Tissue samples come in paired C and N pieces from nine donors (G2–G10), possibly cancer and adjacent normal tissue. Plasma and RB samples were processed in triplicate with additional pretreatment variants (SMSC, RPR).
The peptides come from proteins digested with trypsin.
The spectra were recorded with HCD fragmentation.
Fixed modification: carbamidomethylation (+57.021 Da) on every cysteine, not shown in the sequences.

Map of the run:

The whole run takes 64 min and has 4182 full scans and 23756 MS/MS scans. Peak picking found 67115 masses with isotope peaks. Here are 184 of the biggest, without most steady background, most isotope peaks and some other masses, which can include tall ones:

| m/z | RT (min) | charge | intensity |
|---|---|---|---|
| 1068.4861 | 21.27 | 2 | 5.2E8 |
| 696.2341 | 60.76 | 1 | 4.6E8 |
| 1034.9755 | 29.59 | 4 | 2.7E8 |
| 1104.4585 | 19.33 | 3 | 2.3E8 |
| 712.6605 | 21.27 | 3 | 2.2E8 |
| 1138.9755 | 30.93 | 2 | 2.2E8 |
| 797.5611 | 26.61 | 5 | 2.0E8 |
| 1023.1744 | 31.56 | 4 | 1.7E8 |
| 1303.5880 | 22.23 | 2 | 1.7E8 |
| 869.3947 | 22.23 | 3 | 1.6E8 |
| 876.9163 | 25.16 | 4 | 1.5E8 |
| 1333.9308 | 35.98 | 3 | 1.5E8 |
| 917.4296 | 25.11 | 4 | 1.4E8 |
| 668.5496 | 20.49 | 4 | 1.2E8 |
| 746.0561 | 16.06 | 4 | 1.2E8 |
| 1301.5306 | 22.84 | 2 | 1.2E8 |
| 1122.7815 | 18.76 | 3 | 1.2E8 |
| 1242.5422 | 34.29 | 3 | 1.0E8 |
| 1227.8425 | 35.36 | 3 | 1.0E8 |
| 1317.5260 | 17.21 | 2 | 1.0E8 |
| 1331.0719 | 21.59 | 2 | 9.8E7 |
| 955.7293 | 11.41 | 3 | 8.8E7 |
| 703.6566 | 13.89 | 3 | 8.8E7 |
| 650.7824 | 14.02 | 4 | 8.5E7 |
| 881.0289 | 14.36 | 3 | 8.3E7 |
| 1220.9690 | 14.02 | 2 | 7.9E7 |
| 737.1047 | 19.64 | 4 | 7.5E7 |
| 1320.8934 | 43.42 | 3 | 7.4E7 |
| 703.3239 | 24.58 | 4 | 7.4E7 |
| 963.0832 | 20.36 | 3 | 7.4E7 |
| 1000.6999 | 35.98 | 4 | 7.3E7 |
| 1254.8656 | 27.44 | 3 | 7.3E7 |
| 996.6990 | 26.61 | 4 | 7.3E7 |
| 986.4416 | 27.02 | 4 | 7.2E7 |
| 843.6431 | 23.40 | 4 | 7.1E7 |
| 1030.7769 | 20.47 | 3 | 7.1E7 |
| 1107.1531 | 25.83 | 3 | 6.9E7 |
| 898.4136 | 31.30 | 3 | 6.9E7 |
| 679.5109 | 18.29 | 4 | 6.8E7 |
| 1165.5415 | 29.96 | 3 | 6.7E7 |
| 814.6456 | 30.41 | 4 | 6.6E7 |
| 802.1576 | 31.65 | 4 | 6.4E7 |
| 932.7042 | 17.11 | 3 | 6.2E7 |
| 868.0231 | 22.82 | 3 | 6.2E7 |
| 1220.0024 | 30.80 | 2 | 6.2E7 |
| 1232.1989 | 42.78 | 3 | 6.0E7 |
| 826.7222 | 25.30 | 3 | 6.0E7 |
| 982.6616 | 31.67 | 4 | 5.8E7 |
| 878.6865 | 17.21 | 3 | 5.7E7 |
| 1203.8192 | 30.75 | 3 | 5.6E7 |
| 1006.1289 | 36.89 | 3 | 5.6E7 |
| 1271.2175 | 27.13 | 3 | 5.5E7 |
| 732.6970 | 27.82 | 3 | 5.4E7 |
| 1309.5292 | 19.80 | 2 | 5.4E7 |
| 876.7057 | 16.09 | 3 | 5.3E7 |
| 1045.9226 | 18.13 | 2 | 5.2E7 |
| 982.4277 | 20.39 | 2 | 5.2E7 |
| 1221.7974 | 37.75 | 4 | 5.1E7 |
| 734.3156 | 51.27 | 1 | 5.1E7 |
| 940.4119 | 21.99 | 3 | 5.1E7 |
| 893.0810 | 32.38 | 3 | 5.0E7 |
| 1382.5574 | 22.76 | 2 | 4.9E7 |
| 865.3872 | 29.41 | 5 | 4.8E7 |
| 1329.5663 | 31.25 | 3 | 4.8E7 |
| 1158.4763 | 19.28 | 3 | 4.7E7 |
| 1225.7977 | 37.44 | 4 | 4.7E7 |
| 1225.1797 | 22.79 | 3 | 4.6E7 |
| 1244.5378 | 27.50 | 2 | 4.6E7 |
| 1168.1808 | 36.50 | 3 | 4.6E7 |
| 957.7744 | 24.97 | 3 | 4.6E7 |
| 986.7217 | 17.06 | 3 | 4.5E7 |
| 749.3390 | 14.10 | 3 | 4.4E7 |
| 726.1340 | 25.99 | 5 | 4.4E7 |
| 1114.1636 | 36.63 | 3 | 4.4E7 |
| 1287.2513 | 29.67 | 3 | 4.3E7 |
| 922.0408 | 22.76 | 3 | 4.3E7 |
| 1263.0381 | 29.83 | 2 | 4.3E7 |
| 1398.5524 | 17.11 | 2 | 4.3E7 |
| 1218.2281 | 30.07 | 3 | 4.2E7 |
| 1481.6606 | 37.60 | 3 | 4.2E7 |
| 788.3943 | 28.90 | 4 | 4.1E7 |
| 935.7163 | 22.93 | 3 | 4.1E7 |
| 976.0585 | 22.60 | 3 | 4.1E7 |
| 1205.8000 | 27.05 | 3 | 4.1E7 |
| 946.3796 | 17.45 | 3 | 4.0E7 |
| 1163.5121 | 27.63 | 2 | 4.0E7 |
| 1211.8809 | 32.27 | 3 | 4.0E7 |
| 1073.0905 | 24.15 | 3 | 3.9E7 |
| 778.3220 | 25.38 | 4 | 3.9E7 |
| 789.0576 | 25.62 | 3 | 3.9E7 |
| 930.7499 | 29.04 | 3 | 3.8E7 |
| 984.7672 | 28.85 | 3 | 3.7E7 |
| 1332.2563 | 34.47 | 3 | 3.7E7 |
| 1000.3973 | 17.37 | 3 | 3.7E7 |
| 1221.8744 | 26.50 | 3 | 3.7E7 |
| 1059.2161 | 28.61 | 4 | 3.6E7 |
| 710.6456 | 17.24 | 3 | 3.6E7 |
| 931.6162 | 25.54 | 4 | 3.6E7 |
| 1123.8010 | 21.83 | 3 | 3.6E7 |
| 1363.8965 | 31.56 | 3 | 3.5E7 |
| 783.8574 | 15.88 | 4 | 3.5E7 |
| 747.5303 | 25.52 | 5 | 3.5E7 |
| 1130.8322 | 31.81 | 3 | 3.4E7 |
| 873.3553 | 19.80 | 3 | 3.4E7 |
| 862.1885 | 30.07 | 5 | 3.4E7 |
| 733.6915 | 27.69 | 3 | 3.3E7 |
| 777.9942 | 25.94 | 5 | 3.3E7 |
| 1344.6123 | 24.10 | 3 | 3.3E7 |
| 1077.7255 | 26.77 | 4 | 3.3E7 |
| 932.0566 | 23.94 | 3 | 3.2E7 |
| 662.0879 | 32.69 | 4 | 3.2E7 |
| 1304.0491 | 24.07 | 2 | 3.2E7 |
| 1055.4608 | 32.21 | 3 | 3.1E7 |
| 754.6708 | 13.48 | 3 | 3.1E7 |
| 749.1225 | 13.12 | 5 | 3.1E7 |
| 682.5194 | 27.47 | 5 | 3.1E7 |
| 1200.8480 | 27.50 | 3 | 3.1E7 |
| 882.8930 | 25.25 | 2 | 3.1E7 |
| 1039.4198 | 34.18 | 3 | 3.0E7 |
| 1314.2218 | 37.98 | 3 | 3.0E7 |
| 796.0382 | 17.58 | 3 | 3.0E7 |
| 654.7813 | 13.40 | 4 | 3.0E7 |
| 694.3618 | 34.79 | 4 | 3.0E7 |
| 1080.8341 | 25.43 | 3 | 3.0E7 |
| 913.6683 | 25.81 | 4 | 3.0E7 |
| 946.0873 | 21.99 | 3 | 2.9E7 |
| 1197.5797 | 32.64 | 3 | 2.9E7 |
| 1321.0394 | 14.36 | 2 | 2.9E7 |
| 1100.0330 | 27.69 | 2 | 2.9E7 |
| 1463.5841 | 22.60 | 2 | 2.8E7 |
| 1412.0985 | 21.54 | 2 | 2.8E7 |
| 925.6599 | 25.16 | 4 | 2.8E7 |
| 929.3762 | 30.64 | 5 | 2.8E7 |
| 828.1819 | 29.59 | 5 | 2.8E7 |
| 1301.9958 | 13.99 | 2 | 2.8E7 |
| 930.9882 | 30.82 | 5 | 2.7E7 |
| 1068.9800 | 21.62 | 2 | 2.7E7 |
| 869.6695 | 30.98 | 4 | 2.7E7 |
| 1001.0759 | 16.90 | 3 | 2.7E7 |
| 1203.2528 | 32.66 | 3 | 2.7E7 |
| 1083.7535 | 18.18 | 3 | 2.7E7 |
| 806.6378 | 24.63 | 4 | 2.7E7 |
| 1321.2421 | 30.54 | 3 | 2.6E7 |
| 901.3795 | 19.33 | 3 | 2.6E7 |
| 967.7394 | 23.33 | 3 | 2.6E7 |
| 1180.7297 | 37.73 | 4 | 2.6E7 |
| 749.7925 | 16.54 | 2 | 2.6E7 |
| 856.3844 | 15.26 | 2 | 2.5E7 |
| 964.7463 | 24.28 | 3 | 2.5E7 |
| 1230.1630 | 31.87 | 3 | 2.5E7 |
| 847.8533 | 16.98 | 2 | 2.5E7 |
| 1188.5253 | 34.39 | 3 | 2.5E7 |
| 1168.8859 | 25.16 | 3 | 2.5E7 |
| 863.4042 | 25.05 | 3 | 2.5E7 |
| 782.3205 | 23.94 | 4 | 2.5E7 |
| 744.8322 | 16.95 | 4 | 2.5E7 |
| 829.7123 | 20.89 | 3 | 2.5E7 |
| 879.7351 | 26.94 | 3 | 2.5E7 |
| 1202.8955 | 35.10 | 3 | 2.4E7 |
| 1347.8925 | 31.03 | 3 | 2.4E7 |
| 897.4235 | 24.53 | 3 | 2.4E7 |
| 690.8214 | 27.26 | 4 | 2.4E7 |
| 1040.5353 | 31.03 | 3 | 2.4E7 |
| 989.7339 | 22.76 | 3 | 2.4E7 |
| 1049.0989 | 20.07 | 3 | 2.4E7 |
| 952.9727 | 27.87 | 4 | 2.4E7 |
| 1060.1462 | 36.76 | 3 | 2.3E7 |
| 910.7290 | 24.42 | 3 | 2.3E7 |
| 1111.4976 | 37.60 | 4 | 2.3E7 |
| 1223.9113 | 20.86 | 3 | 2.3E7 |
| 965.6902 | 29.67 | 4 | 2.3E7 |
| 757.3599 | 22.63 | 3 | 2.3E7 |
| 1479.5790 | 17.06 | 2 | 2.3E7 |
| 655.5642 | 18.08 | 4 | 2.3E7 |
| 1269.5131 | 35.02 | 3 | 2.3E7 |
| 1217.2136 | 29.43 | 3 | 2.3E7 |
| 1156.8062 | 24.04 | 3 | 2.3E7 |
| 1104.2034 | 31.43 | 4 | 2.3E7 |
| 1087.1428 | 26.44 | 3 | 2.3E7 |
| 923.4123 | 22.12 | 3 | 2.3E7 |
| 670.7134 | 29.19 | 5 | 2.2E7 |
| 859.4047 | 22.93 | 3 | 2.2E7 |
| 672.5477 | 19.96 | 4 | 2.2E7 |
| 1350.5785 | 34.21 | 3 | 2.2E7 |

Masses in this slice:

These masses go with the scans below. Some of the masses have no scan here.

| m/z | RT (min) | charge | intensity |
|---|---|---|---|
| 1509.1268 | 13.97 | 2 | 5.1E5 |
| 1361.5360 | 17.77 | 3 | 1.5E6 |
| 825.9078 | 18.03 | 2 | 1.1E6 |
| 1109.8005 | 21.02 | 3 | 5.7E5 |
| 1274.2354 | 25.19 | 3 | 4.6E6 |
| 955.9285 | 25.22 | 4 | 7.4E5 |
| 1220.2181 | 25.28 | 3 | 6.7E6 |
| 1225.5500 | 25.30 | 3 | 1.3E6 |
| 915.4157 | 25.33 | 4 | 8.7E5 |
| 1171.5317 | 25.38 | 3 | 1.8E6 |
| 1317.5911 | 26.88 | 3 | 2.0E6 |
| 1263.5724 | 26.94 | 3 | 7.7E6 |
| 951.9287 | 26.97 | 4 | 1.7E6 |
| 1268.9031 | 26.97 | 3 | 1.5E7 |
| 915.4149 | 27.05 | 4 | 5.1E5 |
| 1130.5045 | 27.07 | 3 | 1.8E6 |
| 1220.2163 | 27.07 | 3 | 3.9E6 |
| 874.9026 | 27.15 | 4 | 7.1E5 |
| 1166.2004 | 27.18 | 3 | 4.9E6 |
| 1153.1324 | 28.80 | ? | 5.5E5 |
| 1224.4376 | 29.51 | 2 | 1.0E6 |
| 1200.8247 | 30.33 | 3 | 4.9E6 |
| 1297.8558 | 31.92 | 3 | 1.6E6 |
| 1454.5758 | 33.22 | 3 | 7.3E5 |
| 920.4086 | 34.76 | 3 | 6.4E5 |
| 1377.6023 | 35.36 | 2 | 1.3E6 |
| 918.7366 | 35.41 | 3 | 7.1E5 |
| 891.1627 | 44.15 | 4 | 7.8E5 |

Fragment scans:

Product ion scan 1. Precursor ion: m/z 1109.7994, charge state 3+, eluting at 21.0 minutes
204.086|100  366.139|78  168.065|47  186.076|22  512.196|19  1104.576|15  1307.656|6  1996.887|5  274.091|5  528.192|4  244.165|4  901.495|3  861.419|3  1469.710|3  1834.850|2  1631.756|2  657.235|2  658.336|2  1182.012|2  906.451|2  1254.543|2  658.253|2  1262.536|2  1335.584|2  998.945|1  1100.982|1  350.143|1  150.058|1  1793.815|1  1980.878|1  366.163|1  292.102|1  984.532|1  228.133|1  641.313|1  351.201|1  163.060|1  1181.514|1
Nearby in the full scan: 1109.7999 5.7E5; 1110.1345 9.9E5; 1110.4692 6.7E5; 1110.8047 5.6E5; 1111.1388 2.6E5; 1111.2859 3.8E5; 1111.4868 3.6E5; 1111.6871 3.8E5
Peak labels: y2+ (244.17) | b2+ (228.13) | b6+ (658.34) | b6-NH3+ (641.31) | oxonium HexNAc-2H2O (168.07) | oxonium HexNAc-H2O (186.08) | oxonium HexNAc (204.09) | oxonium NeuAc-H2O (274.09) | oxonium NeuAc (292.10) | oxonium HexHexNAc (366.14) | oxonium HexHexNAcFuc (512.20) | oxonium Hex2HexNAc (528.19) | oxonium HexHexNAcNeuAc (657.24) | Y0+ (901.50) | Y1+ (1104.58) | Y2+ (1307.66) | Y3+ (1469.71) | Y4+ (1631.76) | Y5+ (1793.82)
Peptide matches:
1. LN[+2424.8671]LTTDPK as its M+1 isotope (probable, 90%)

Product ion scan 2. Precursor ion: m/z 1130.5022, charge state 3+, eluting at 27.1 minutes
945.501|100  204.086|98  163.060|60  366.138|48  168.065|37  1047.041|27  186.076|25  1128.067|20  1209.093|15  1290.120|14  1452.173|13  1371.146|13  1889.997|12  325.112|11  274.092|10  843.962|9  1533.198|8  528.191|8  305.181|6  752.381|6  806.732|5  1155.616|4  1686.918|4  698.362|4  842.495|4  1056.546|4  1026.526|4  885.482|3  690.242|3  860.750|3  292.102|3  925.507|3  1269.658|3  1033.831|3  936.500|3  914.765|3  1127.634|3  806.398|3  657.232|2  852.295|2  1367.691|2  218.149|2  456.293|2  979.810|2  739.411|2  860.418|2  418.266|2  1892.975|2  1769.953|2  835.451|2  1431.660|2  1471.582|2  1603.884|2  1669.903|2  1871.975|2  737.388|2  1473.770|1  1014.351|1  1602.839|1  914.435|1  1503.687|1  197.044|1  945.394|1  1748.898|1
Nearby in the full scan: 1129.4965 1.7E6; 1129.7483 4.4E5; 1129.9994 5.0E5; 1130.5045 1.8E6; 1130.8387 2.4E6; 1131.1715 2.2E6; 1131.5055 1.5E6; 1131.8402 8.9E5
Peak labels: y2+ (218.15) | y3+ (305.18) | y4+ (418.27) | b4+ (456.29) | b7+ (739.41) | b9+ (925.51) | b10+ (1056.55) | b11+ (1155.62) | b12+ (1269.66) | oxonium HexNAc-2H2O (168.07) | oxonium HexNAc-H2O (186.08) | oxonium HexNAc (204.09) | oxonium HexHexNAc (366.14) | oxonium Hex2HexNAc (528.19) | Y2+++ (698.36) | Y3+++ (752.38) | Y4+++ (806.40) | Y0++ (843.96) | Y5+++ (860.42) | Y1++ (945.50) | Y2++ (1047.04) | Y3++ (1128.07) | Y4++ (1209.09) | Y5++ (1290.12) | Y0+ (1686.92) | Y1+ (1890.00) | Y4+++ 13C (806.73) | Y5+++ 13C (860.75)
Peptide matches:
1. VTVRPGESVMVNISAK with an N-glycan of about 1703 Da, composition not settled (probable, 90%)

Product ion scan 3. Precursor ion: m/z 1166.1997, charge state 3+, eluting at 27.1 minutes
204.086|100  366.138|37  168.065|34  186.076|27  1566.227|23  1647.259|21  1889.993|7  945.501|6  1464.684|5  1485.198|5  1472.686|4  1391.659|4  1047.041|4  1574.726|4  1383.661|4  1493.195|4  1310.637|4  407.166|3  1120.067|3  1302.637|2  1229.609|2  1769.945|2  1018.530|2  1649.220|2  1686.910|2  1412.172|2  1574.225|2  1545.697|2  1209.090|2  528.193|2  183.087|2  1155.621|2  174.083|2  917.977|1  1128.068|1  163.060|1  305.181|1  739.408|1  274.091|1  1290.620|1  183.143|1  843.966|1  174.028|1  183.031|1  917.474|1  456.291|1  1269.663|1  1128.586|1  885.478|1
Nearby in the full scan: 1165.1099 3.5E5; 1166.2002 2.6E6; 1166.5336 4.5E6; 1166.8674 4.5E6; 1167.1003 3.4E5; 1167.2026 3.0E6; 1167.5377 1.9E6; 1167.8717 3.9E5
Peak labels: y3+ (305.18) | b4+ (456.29) | b7+ (739.41) | b11+ (1155.62) | b12+ (1269.66) | oxonium HexNAc-2H2O (168.07) | oxonium HexNAc-H2O (186.08) | oxonium HexNAc (204.09) | oxonium HexHexNAc (366.14) | oxonium Hex2HexNAc (528.19) | Y0++ (843.97) | Y1++ (945.50) | Y1+Fuc++ (1018.53) | Y2++ (1047.04) | Y2+Fuc++ (1120.07) | Y3++ (1128.07) | Y4++ (1209.09) | Y0+ (1686.91) | Y1+ (1889.99)
Peptide matches:
1. VTVRPGESVMVN[+1809.6661]ISAK (probable, 90%)

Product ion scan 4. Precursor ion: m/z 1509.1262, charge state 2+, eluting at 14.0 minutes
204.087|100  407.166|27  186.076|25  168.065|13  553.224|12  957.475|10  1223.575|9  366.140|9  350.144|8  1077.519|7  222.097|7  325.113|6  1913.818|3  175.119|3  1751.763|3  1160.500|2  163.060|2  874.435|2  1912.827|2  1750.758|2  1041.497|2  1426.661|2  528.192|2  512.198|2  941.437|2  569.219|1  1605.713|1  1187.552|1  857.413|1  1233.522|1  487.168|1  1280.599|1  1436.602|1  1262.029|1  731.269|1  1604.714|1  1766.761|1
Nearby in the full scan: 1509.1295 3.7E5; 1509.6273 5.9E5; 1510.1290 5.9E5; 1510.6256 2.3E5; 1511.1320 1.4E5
Peak labels: nothing assigned
Peptide matches: unidentified

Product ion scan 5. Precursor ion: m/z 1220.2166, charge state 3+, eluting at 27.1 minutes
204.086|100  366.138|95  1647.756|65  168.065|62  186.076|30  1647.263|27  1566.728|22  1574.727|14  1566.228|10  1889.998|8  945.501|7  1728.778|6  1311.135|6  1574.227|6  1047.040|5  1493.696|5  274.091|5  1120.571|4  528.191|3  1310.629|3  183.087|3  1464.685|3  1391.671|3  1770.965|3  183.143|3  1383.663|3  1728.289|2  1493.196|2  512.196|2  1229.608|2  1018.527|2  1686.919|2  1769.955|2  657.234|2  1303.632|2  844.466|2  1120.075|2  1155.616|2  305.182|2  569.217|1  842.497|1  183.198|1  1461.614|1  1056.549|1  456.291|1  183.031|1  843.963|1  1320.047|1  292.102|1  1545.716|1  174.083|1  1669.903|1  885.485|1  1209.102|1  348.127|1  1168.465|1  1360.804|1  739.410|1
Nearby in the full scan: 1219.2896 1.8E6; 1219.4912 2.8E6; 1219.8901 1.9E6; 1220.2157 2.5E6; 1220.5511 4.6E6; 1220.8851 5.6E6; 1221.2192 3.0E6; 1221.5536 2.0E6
Peak labels: y3+ (305.18) | b4+ (456.29) | b7+ (739.41) | b10+ (1056.55) | b11+ (1155.62) | y8-NH3+ (844.47) | oxonium HexNAc-2H2O (168.07) | oxonium HexNAc-H2O (186.08) | oxonium HexNAc (204.09) | oxonium HexHexNAc (366.14) | oxonium HexHexNAcFuc (512.20) | oxonium Hex2HexNAc (528.19) | Y0++ (843.96) | Y1++ (945.50) | Y1+Fuc++ (1018.53) | Y2++ (1047.04) | Y2+Fuc++ (1120.08) | Y4++ (1209.10) | Y0+ (1686.92) | Y1+ (1890.00) | Y2+Fuc++ 13C (1120.57)
Peptide matches:
1. VTVRPGESVMVNISAK, glycosylated (about 1972 Da of glycan, composition uncertain) (probable, 90%)

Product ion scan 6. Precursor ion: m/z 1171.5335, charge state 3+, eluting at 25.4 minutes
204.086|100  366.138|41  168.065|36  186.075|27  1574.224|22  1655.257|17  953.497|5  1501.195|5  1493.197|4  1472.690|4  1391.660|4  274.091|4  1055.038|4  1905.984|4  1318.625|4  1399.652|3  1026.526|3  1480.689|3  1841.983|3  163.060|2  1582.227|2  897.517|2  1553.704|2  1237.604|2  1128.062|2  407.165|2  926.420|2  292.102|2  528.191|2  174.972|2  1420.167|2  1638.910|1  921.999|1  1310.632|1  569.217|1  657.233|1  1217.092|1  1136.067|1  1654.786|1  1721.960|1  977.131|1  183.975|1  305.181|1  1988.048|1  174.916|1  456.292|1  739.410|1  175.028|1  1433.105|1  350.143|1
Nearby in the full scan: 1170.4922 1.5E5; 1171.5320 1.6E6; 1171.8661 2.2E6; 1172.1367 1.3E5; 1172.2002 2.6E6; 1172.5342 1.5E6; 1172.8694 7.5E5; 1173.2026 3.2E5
Peak labels: y3+ (305.18) | b4+ (456.29) | b7+ (739.41) | oxonium HexNAc-2H2O (168.07) | oxonium HexNAc-H2O (186.08) | oxonium HexNAc (204.09) | oxonium HexHexNAc (366.14) | oxonium Hex2HexNAc (528.19) | Y1++ (953.50) | Y1+Fuc++ (1026.53) | Y2++ (1055.04) | Y2+Fuc++ (1128.06) | Y3++ (1136.07) | Y4++ (1217.09) | Y1+ (1905.98)
Peptide matches:
1. VTVRPGESVM[+15.9949]VNISAK, glycosylated (about 1810 Da of glycan, composition uncertain) (probable, 90%)

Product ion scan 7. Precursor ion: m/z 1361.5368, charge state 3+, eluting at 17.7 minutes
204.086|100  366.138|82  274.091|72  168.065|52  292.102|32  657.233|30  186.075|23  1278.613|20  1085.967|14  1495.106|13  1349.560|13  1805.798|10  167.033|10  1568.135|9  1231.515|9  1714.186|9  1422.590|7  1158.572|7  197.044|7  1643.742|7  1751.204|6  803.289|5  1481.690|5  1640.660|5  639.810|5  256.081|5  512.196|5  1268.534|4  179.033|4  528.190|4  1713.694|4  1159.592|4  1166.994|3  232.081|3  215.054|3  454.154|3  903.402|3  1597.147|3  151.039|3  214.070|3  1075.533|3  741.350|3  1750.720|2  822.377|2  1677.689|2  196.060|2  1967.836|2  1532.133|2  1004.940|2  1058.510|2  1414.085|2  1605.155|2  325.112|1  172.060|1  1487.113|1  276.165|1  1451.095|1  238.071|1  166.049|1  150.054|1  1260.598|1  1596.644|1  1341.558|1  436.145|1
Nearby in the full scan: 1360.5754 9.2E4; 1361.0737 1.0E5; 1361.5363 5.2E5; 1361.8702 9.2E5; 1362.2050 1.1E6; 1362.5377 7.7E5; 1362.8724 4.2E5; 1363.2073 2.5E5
Peak labels: nothing assigned
Peptide matches: unknown

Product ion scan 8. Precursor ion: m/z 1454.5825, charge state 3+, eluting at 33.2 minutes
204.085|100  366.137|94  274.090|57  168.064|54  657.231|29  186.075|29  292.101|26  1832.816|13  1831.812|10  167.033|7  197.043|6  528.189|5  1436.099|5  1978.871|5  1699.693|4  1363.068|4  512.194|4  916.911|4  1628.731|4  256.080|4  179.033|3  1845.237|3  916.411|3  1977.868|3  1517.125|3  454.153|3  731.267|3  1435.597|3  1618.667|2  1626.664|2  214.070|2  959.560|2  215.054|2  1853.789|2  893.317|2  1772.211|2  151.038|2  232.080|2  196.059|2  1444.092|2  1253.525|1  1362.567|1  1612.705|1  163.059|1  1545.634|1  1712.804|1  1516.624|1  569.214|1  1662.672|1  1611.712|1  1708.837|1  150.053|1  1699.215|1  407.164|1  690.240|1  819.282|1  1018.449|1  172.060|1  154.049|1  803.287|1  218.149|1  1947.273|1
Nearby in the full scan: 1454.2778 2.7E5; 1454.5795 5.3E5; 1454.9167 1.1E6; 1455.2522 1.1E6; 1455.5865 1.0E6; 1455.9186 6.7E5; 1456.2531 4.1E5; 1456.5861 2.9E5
Peak labels: nothing assigned
Peptide matches: no peptide assigned

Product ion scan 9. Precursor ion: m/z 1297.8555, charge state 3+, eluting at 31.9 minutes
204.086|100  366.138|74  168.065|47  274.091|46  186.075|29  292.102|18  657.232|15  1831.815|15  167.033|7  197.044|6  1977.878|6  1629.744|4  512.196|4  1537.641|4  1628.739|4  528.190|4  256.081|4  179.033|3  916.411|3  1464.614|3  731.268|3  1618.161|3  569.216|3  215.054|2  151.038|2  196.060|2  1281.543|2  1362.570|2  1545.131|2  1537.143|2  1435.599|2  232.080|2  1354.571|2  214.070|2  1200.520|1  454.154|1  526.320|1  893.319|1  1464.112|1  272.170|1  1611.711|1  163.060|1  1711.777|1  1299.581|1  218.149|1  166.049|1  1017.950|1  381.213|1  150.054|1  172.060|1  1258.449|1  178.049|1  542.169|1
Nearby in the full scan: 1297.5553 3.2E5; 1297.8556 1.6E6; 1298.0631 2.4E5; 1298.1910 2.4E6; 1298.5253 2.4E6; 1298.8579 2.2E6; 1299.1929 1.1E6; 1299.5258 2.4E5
Peak labels: nothing assigned
Peptide matches: unidentified

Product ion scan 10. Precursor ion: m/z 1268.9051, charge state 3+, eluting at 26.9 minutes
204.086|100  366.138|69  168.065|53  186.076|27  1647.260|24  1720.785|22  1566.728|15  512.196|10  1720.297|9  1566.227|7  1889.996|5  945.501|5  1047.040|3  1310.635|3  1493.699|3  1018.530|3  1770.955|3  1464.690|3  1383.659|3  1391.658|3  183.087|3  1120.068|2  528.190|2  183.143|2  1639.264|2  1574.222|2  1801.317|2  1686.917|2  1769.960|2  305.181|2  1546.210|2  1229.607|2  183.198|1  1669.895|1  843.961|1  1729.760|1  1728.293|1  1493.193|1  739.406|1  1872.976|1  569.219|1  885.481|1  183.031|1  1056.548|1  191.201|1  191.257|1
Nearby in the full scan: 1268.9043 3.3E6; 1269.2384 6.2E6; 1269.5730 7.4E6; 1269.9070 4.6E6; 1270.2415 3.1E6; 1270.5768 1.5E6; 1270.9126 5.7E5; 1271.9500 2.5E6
Peak labels: y3+ (305.18) | b7+ (739.41) | b10+ (1056.55) | oxonium HexNAc-2H2O (168.07) | oxonium HexNAc-H2O (186.08) | oxonium HexNAc (204.09) | oxonium HexHexNAc (366.14) | oxonium HexHexNAcFuc (512.20) | oxonium Hex2HexNAc (528.19) | Y0++ (843.96) | Y1++ (945.50) | Y1+Fuc++ (1018.53) | Y2++ (1047.04) | Y2+Fuc++ (1120.07) | Y0+ (1686.92) | Y1+ (1890.00)
Peptide matches:
1. VTVRPGESVMVNISAK, glycosylated (about 2118 Da of glycan, composition uncertain) (probable, 90%)

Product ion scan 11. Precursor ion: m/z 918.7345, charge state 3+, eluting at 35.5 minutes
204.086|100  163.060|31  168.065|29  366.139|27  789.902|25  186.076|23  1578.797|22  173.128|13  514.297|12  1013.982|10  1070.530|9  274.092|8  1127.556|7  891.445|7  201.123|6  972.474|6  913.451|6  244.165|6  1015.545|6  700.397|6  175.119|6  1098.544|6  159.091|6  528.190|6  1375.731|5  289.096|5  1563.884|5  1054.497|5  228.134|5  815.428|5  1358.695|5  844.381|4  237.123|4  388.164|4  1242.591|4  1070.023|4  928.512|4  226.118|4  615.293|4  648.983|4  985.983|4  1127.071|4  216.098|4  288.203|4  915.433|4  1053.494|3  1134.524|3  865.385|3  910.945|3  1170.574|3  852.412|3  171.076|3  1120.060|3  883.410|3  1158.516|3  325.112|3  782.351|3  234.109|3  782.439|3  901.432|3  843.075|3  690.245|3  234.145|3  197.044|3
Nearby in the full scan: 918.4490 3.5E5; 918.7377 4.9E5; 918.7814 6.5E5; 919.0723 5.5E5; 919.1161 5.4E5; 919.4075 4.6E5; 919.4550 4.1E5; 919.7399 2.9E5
Peak labels: y1+ (175.12) | y2+ (288.20) | y4+ (514.30) | y6+ (700.40) | y7+ (815.43) | y8+ (928.51) | y9+ (1015.55) | oxonium HexNAc-2H2O (168.07) | oxonium HexNAc-H2O (186.08) | oxonium HexNAc (204.09) | oxonium HexHexNAc (366.14) | oxonium Hex2HexNAc (528.19) | Y1++ (789.90) | Y2++ (891.45) | Y3++ (972.47) | Y4++ (1053.49) | Y5++ (1134.52) | Y0+ (1375.73) | Y1+ (1578.80) | int(SL-CO) (173.13) | int(SL) (201.12)
Peptide matches:
1. FNVSLDSVPELR, glycosylated (about 1378 Da of glycan, composition uncertain) (probable, 90%)

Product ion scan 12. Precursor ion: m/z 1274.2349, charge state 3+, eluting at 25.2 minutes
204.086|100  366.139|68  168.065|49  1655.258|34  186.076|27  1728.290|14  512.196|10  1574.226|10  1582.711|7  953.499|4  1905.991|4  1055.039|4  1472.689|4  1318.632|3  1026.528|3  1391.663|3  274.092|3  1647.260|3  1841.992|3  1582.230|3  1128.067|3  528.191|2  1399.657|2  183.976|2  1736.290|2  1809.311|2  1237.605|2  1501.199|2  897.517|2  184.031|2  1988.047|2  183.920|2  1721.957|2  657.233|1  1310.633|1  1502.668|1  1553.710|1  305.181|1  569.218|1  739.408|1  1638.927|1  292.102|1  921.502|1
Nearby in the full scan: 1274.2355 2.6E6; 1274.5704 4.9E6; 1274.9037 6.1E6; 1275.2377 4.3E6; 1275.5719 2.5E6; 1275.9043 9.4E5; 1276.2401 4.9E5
Peak labels: nothing assigned
Peptide matches: no reliable match

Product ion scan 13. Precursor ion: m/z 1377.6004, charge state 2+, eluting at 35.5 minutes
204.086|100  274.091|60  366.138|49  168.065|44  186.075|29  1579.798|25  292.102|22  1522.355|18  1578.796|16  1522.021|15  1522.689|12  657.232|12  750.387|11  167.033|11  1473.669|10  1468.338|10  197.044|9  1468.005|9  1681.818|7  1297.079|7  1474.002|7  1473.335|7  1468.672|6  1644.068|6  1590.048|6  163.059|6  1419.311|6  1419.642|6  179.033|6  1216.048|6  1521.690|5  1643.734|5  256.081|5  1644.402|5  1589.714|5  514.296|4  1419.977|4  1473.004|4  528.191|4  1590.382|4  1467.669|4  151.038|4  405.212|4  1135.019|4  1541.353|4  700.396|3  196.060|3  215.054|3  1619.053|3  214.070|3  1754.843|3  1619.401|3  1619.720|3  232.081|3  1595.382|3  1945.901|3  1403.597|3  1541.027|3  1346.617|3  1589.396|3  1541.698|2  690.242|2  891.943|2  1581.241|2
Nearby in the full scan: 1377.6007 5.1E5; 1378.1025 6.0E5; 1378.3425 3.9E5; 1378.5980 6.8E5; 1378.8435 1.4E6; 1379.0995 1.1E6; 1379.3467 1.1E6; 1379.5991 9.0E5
Peak labels: nothing assigned
Peptide matches: no reliable match

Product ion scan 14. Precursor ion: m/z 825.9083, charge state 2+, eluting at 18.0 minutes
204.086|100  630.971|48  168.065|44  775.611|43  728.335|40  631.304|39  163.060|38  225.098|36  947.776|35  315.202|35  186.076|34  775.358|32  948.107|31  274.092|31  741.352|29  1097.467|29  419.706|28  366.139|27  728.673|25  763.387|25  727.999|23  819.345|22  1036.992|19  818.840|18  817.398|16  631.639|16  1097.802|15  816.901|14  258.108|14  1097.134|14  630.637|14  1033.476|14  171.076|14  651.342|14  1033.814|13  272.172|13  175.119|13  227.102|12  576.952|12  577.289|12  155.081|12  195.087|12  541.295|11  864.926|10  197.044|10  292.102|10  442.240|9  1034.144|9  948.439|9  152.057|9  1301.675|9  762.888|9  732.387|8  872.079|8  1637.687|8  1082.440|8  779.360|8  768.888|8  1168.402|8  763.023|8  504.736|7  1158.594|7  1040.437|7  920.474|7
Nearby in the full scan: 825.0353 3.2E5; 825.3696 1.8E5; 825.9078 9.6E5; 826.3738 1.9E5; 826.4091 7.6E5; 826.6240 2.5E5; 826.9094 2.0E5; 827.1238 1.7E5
Peak labels: y3+ (315.20) | y5+ (541.30) | y11+ (1158.59) | y15++ (768.89) | precursor-H2O++ (816.90) | precursor-NH3++ (817.40)
Peptide matches:
1. NPSGHTQSVTTPEPAK (outside chance, 30%)
2. RMFGGPGTASRPSSSR (outside chance, 25%)
More than one peptide fits the precursor and some of the fragments.

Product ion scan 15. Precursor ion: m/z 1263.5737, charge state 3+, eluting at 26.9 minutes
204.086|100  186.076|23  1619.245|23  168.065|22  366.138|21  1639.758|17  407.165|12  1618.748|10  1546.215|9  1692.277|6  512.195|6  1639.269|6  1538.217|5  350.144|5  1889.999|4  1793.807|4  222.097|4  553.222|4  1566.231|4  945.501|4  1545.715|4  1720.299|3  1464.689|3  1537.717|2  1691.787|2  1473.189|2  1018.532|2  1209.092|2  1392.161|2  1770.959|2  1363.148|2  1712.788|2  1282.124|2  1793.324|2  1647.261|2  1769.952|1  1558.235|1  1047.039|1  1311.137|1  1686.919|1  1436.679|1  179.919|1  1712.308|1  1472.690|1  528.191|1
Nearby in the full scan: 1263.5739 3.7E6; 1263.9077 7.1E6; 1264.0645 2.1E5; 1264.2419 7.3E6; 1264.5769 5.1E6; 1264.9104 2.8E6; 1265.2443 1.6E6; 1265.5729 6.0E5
Peak labels: nothing assigned
Peptide matches: none found

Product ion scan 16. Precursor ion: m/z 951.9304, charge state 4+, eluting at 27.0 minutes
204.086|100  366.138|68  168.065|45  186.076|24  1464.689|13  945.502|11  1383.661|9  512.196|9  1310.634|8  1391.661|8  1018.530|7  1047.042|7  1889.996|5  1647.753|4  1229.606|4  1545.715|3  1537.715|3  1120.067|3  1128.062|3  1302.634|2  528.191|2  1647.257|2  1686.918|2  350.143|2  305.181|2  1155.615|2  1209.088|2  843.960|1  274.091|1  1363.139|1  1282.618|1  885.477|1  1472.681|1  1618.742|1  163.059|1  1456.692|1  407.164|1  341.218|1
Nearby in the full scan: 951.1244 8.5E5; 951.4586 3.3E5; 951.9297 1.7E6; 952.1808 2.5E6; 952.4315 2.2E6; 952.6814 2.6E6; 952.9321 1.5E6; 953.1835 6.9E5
Peak labels: nothing assigned
Peptide matches: not identified

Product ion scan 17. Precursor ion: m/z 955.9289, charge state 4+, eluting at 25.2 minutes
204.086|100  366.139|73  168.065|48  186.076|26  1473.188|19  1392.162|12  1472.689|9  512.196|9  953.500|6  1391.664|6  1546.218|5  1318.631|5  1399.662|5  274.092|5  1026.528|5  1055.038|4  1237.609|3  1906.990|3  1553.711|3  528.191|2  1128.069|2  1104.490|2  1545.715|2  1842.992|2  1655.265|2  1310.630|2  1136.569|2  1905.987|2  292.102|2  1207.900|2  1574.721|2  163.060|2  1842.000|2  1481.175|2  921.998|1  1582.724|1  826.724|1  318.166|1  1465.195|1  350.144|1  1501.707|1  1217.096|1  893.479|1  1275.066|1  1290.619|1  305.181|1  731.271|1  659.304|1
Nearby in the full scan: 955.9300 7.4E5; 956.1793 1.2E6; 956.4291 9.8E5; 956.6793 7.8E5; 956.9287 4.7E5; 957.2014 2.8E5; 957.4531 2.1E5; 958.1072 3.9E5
Peak labels: nothing assigned
Peptide matches: unassigned

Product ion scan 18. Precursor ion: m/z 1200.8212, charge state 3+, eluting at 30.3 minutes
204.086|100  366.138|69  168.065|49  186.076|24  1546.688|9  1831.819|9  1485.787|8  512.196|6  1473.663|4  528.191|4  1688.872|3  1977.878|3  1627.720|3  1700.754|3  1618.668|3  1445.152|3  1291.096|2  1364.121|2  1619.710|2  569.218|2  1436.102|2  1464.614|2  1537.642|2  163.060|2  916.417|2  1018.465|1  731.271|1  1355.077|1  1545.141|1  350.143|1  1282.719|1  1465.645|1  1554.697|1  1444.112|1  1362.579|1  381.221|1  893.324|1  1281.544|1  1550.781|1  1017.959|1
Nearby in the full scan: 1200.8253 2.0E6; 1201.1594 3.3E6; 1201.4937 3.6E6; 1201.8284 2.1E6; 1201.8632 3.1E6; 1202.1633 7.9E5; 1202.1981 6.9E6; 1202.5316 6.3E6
Peak labels: nothing assigned
Peptide matches: unassigned

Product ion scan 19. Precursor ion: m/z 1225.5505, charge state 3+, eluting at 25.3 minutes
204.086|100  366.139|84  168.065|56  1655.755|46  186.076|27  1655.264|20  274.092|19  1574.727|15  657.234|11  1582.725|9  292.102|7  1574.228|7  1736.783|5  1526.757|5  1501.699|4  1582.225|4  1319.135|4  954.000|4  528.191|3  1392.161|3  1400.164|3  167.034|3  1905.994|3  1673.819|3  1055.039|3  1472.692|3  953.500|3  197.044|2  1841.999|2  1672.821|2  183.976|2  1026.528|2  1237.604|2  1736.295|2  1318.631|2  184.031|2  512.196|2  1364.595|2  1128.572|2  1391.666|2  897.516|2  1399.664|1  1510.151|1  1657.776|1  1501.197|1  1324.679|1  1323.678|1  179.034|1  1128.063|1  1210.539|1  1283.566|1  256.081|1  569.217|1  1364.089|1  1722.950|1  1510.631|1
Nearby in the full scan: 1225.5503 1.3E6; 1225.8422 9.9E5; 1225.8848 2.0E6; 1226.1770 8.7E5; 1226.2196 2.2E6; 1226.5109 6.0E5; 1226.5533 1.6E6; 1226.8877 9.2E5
Peak labels: nothing assigned
Peptide matches: unidentified

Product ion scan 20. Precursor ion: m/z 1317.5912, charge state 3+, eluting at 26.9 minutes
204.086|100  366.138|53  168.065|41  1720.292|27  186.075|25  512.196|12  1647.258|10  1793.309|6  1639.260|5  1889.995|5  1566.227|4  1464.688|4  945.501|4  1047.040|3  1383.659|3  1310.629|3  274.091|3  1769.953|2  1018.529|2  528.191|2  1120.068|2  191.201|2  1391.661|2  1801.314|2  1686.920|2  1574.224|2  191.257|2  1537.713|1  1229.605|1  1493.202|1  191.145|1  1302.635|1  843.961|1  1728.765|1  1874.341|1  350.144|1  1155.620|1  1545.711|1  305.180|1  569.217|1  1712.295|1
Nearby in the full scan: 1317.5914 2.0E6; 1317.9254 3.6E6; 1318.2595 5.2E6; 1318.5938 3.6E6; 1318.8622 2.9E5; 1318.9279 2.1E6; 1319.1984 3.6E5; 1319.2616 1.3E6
Peak labels: nothing assigned
Peptide matches: no peptide assigned

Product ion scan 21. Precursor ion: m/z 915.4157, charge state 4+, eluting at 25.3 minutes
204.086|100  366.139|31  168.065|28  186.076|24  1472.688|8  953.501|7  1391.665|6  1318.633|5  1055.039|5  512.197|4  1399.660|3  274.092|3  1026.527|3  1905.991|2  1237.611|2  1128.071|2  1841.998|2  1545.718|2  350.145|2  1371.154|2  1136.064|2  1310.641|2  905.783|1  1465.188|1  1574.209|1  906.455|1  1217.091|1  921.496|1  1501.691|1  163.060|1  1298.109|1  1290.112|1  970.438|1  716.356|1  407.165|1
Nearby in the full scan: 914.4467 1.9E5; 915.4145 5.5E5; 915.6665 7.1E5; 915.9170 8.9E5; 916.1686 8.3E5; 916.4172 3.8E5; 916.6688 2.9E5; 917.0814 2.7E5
Peak labels: nothing assigned
Peptide matches: not identified

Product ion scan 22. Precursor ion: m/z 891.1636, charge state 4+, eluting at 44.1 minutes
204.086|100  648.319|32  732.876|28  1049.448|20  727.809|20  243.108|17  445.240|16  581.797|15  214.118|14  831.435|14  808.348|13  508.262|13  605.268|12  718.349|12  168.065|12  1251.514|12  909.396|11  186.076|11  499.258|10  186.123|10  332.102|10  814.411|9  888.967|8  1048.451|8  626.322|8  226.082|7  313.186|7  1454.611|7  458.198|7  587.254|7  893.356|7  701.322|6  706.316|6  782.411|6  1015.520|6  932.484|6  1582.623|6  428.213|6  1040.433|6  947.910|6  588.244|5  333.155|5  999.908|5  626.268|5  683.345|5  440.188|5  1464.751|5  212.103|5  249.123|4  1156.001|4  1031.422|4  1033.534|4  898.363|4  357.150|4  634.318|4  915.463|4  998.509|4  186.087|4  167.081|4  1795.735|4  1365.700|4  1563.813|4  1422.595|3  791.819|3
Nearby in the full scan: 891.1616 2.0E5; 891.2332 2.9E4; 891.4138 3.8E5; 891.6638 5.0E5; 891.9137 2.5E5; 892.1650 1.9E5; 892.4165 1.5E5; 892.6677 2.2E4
Peak labels: nothing assigned
Peptide matches: no peptide assigned

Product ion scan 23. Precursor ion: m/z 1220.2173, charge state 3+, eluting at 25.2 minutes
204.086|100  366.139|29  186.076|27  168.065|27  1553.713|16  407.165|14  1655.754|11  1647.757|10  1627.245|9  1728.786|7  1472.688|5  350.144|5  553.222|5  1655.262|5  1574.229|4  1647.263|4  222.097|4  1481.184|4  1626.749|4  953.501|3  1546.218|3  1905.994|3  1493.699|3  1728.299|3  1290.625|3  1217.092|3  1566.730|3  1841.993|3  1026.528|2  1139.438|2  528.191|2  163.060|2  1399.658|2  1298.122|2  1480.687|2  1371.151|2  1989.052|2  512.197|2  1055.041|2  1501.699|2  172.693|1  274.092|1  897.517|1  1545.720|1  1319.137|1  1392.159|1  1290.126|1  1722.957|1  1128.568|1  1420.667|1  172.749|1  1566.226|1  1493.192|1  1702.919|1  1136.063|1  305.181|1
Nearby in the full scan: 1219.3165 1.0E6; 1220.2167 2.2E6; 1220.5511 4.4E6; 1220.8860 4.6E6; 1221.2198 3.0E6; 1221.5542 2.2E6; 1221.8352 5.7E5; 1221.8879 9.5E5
Peak labels: nothing assigned
Peptide matches: none found

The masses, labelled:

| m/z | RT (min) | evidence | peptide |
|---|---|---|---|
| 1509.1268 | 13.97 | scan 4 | unknown |
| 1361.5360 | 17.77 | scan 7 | unknown |
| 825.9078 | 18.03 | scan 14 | NPSGHTQSVTTPEPAK (only a guess) |
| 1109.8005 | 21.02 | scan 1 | LN[+2424.8671]LTTDPK as its M+1 isotope |
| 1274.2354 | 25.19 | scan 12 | unknown |
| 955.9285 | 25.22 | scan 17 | unknown |
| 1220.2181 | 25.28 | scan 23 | unknown |
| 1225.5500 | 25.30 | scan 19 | unknown |
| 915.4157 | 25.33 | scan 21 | unknown |
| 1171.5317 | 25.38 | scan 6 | VTVRPGESVM[+15.9949]VNISAK with an N-glycan of about 1810 Da, composition not settled |
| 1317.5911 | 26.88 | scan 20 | unknown |
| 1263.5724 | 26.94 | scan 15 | unknown |
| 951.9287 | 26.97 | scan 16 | unknown |
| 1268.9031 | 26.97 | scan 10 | VTVRPGESVMVNISAK with an N-glycan of about 2118 Da, composition not settled |
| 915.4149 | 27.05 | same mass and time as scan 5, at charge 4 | VTVRPGESVMVNISAK carrying about 1972 Da of N-glycan of unsettled composition |
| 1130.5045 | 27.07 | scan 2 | VTVRPGESVMVNISAK, glycosylated (about 1703 Da of glycan, composition uncertain) |
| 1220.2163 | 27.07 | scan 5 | VTVRPGESVMVNISAK, glycosylated (about 1972 Da of glycan, composition uncertain) |
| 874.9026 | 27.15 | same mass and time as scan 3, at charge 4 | VTVRPGESVMVN[+1809.6661]ISAK |
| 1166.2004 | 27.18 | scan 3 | VTVRPGESVMVN[+1809.6661]ISAK |
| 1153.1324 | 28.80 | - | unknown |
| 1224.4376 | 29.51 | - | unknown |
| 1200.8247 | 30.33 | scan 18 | unknown |
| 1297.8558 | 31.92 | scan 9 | unknown |
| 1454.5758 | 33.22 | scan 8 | unknown |
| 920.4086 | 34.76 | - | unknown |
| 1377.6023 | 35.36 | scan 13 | unknown |
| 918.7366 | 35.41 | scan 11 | FNVSLDSVPELR, glycosylated (about 1378 Da of glycan, composition uncertain) |
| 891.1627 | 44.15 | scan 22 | unknown |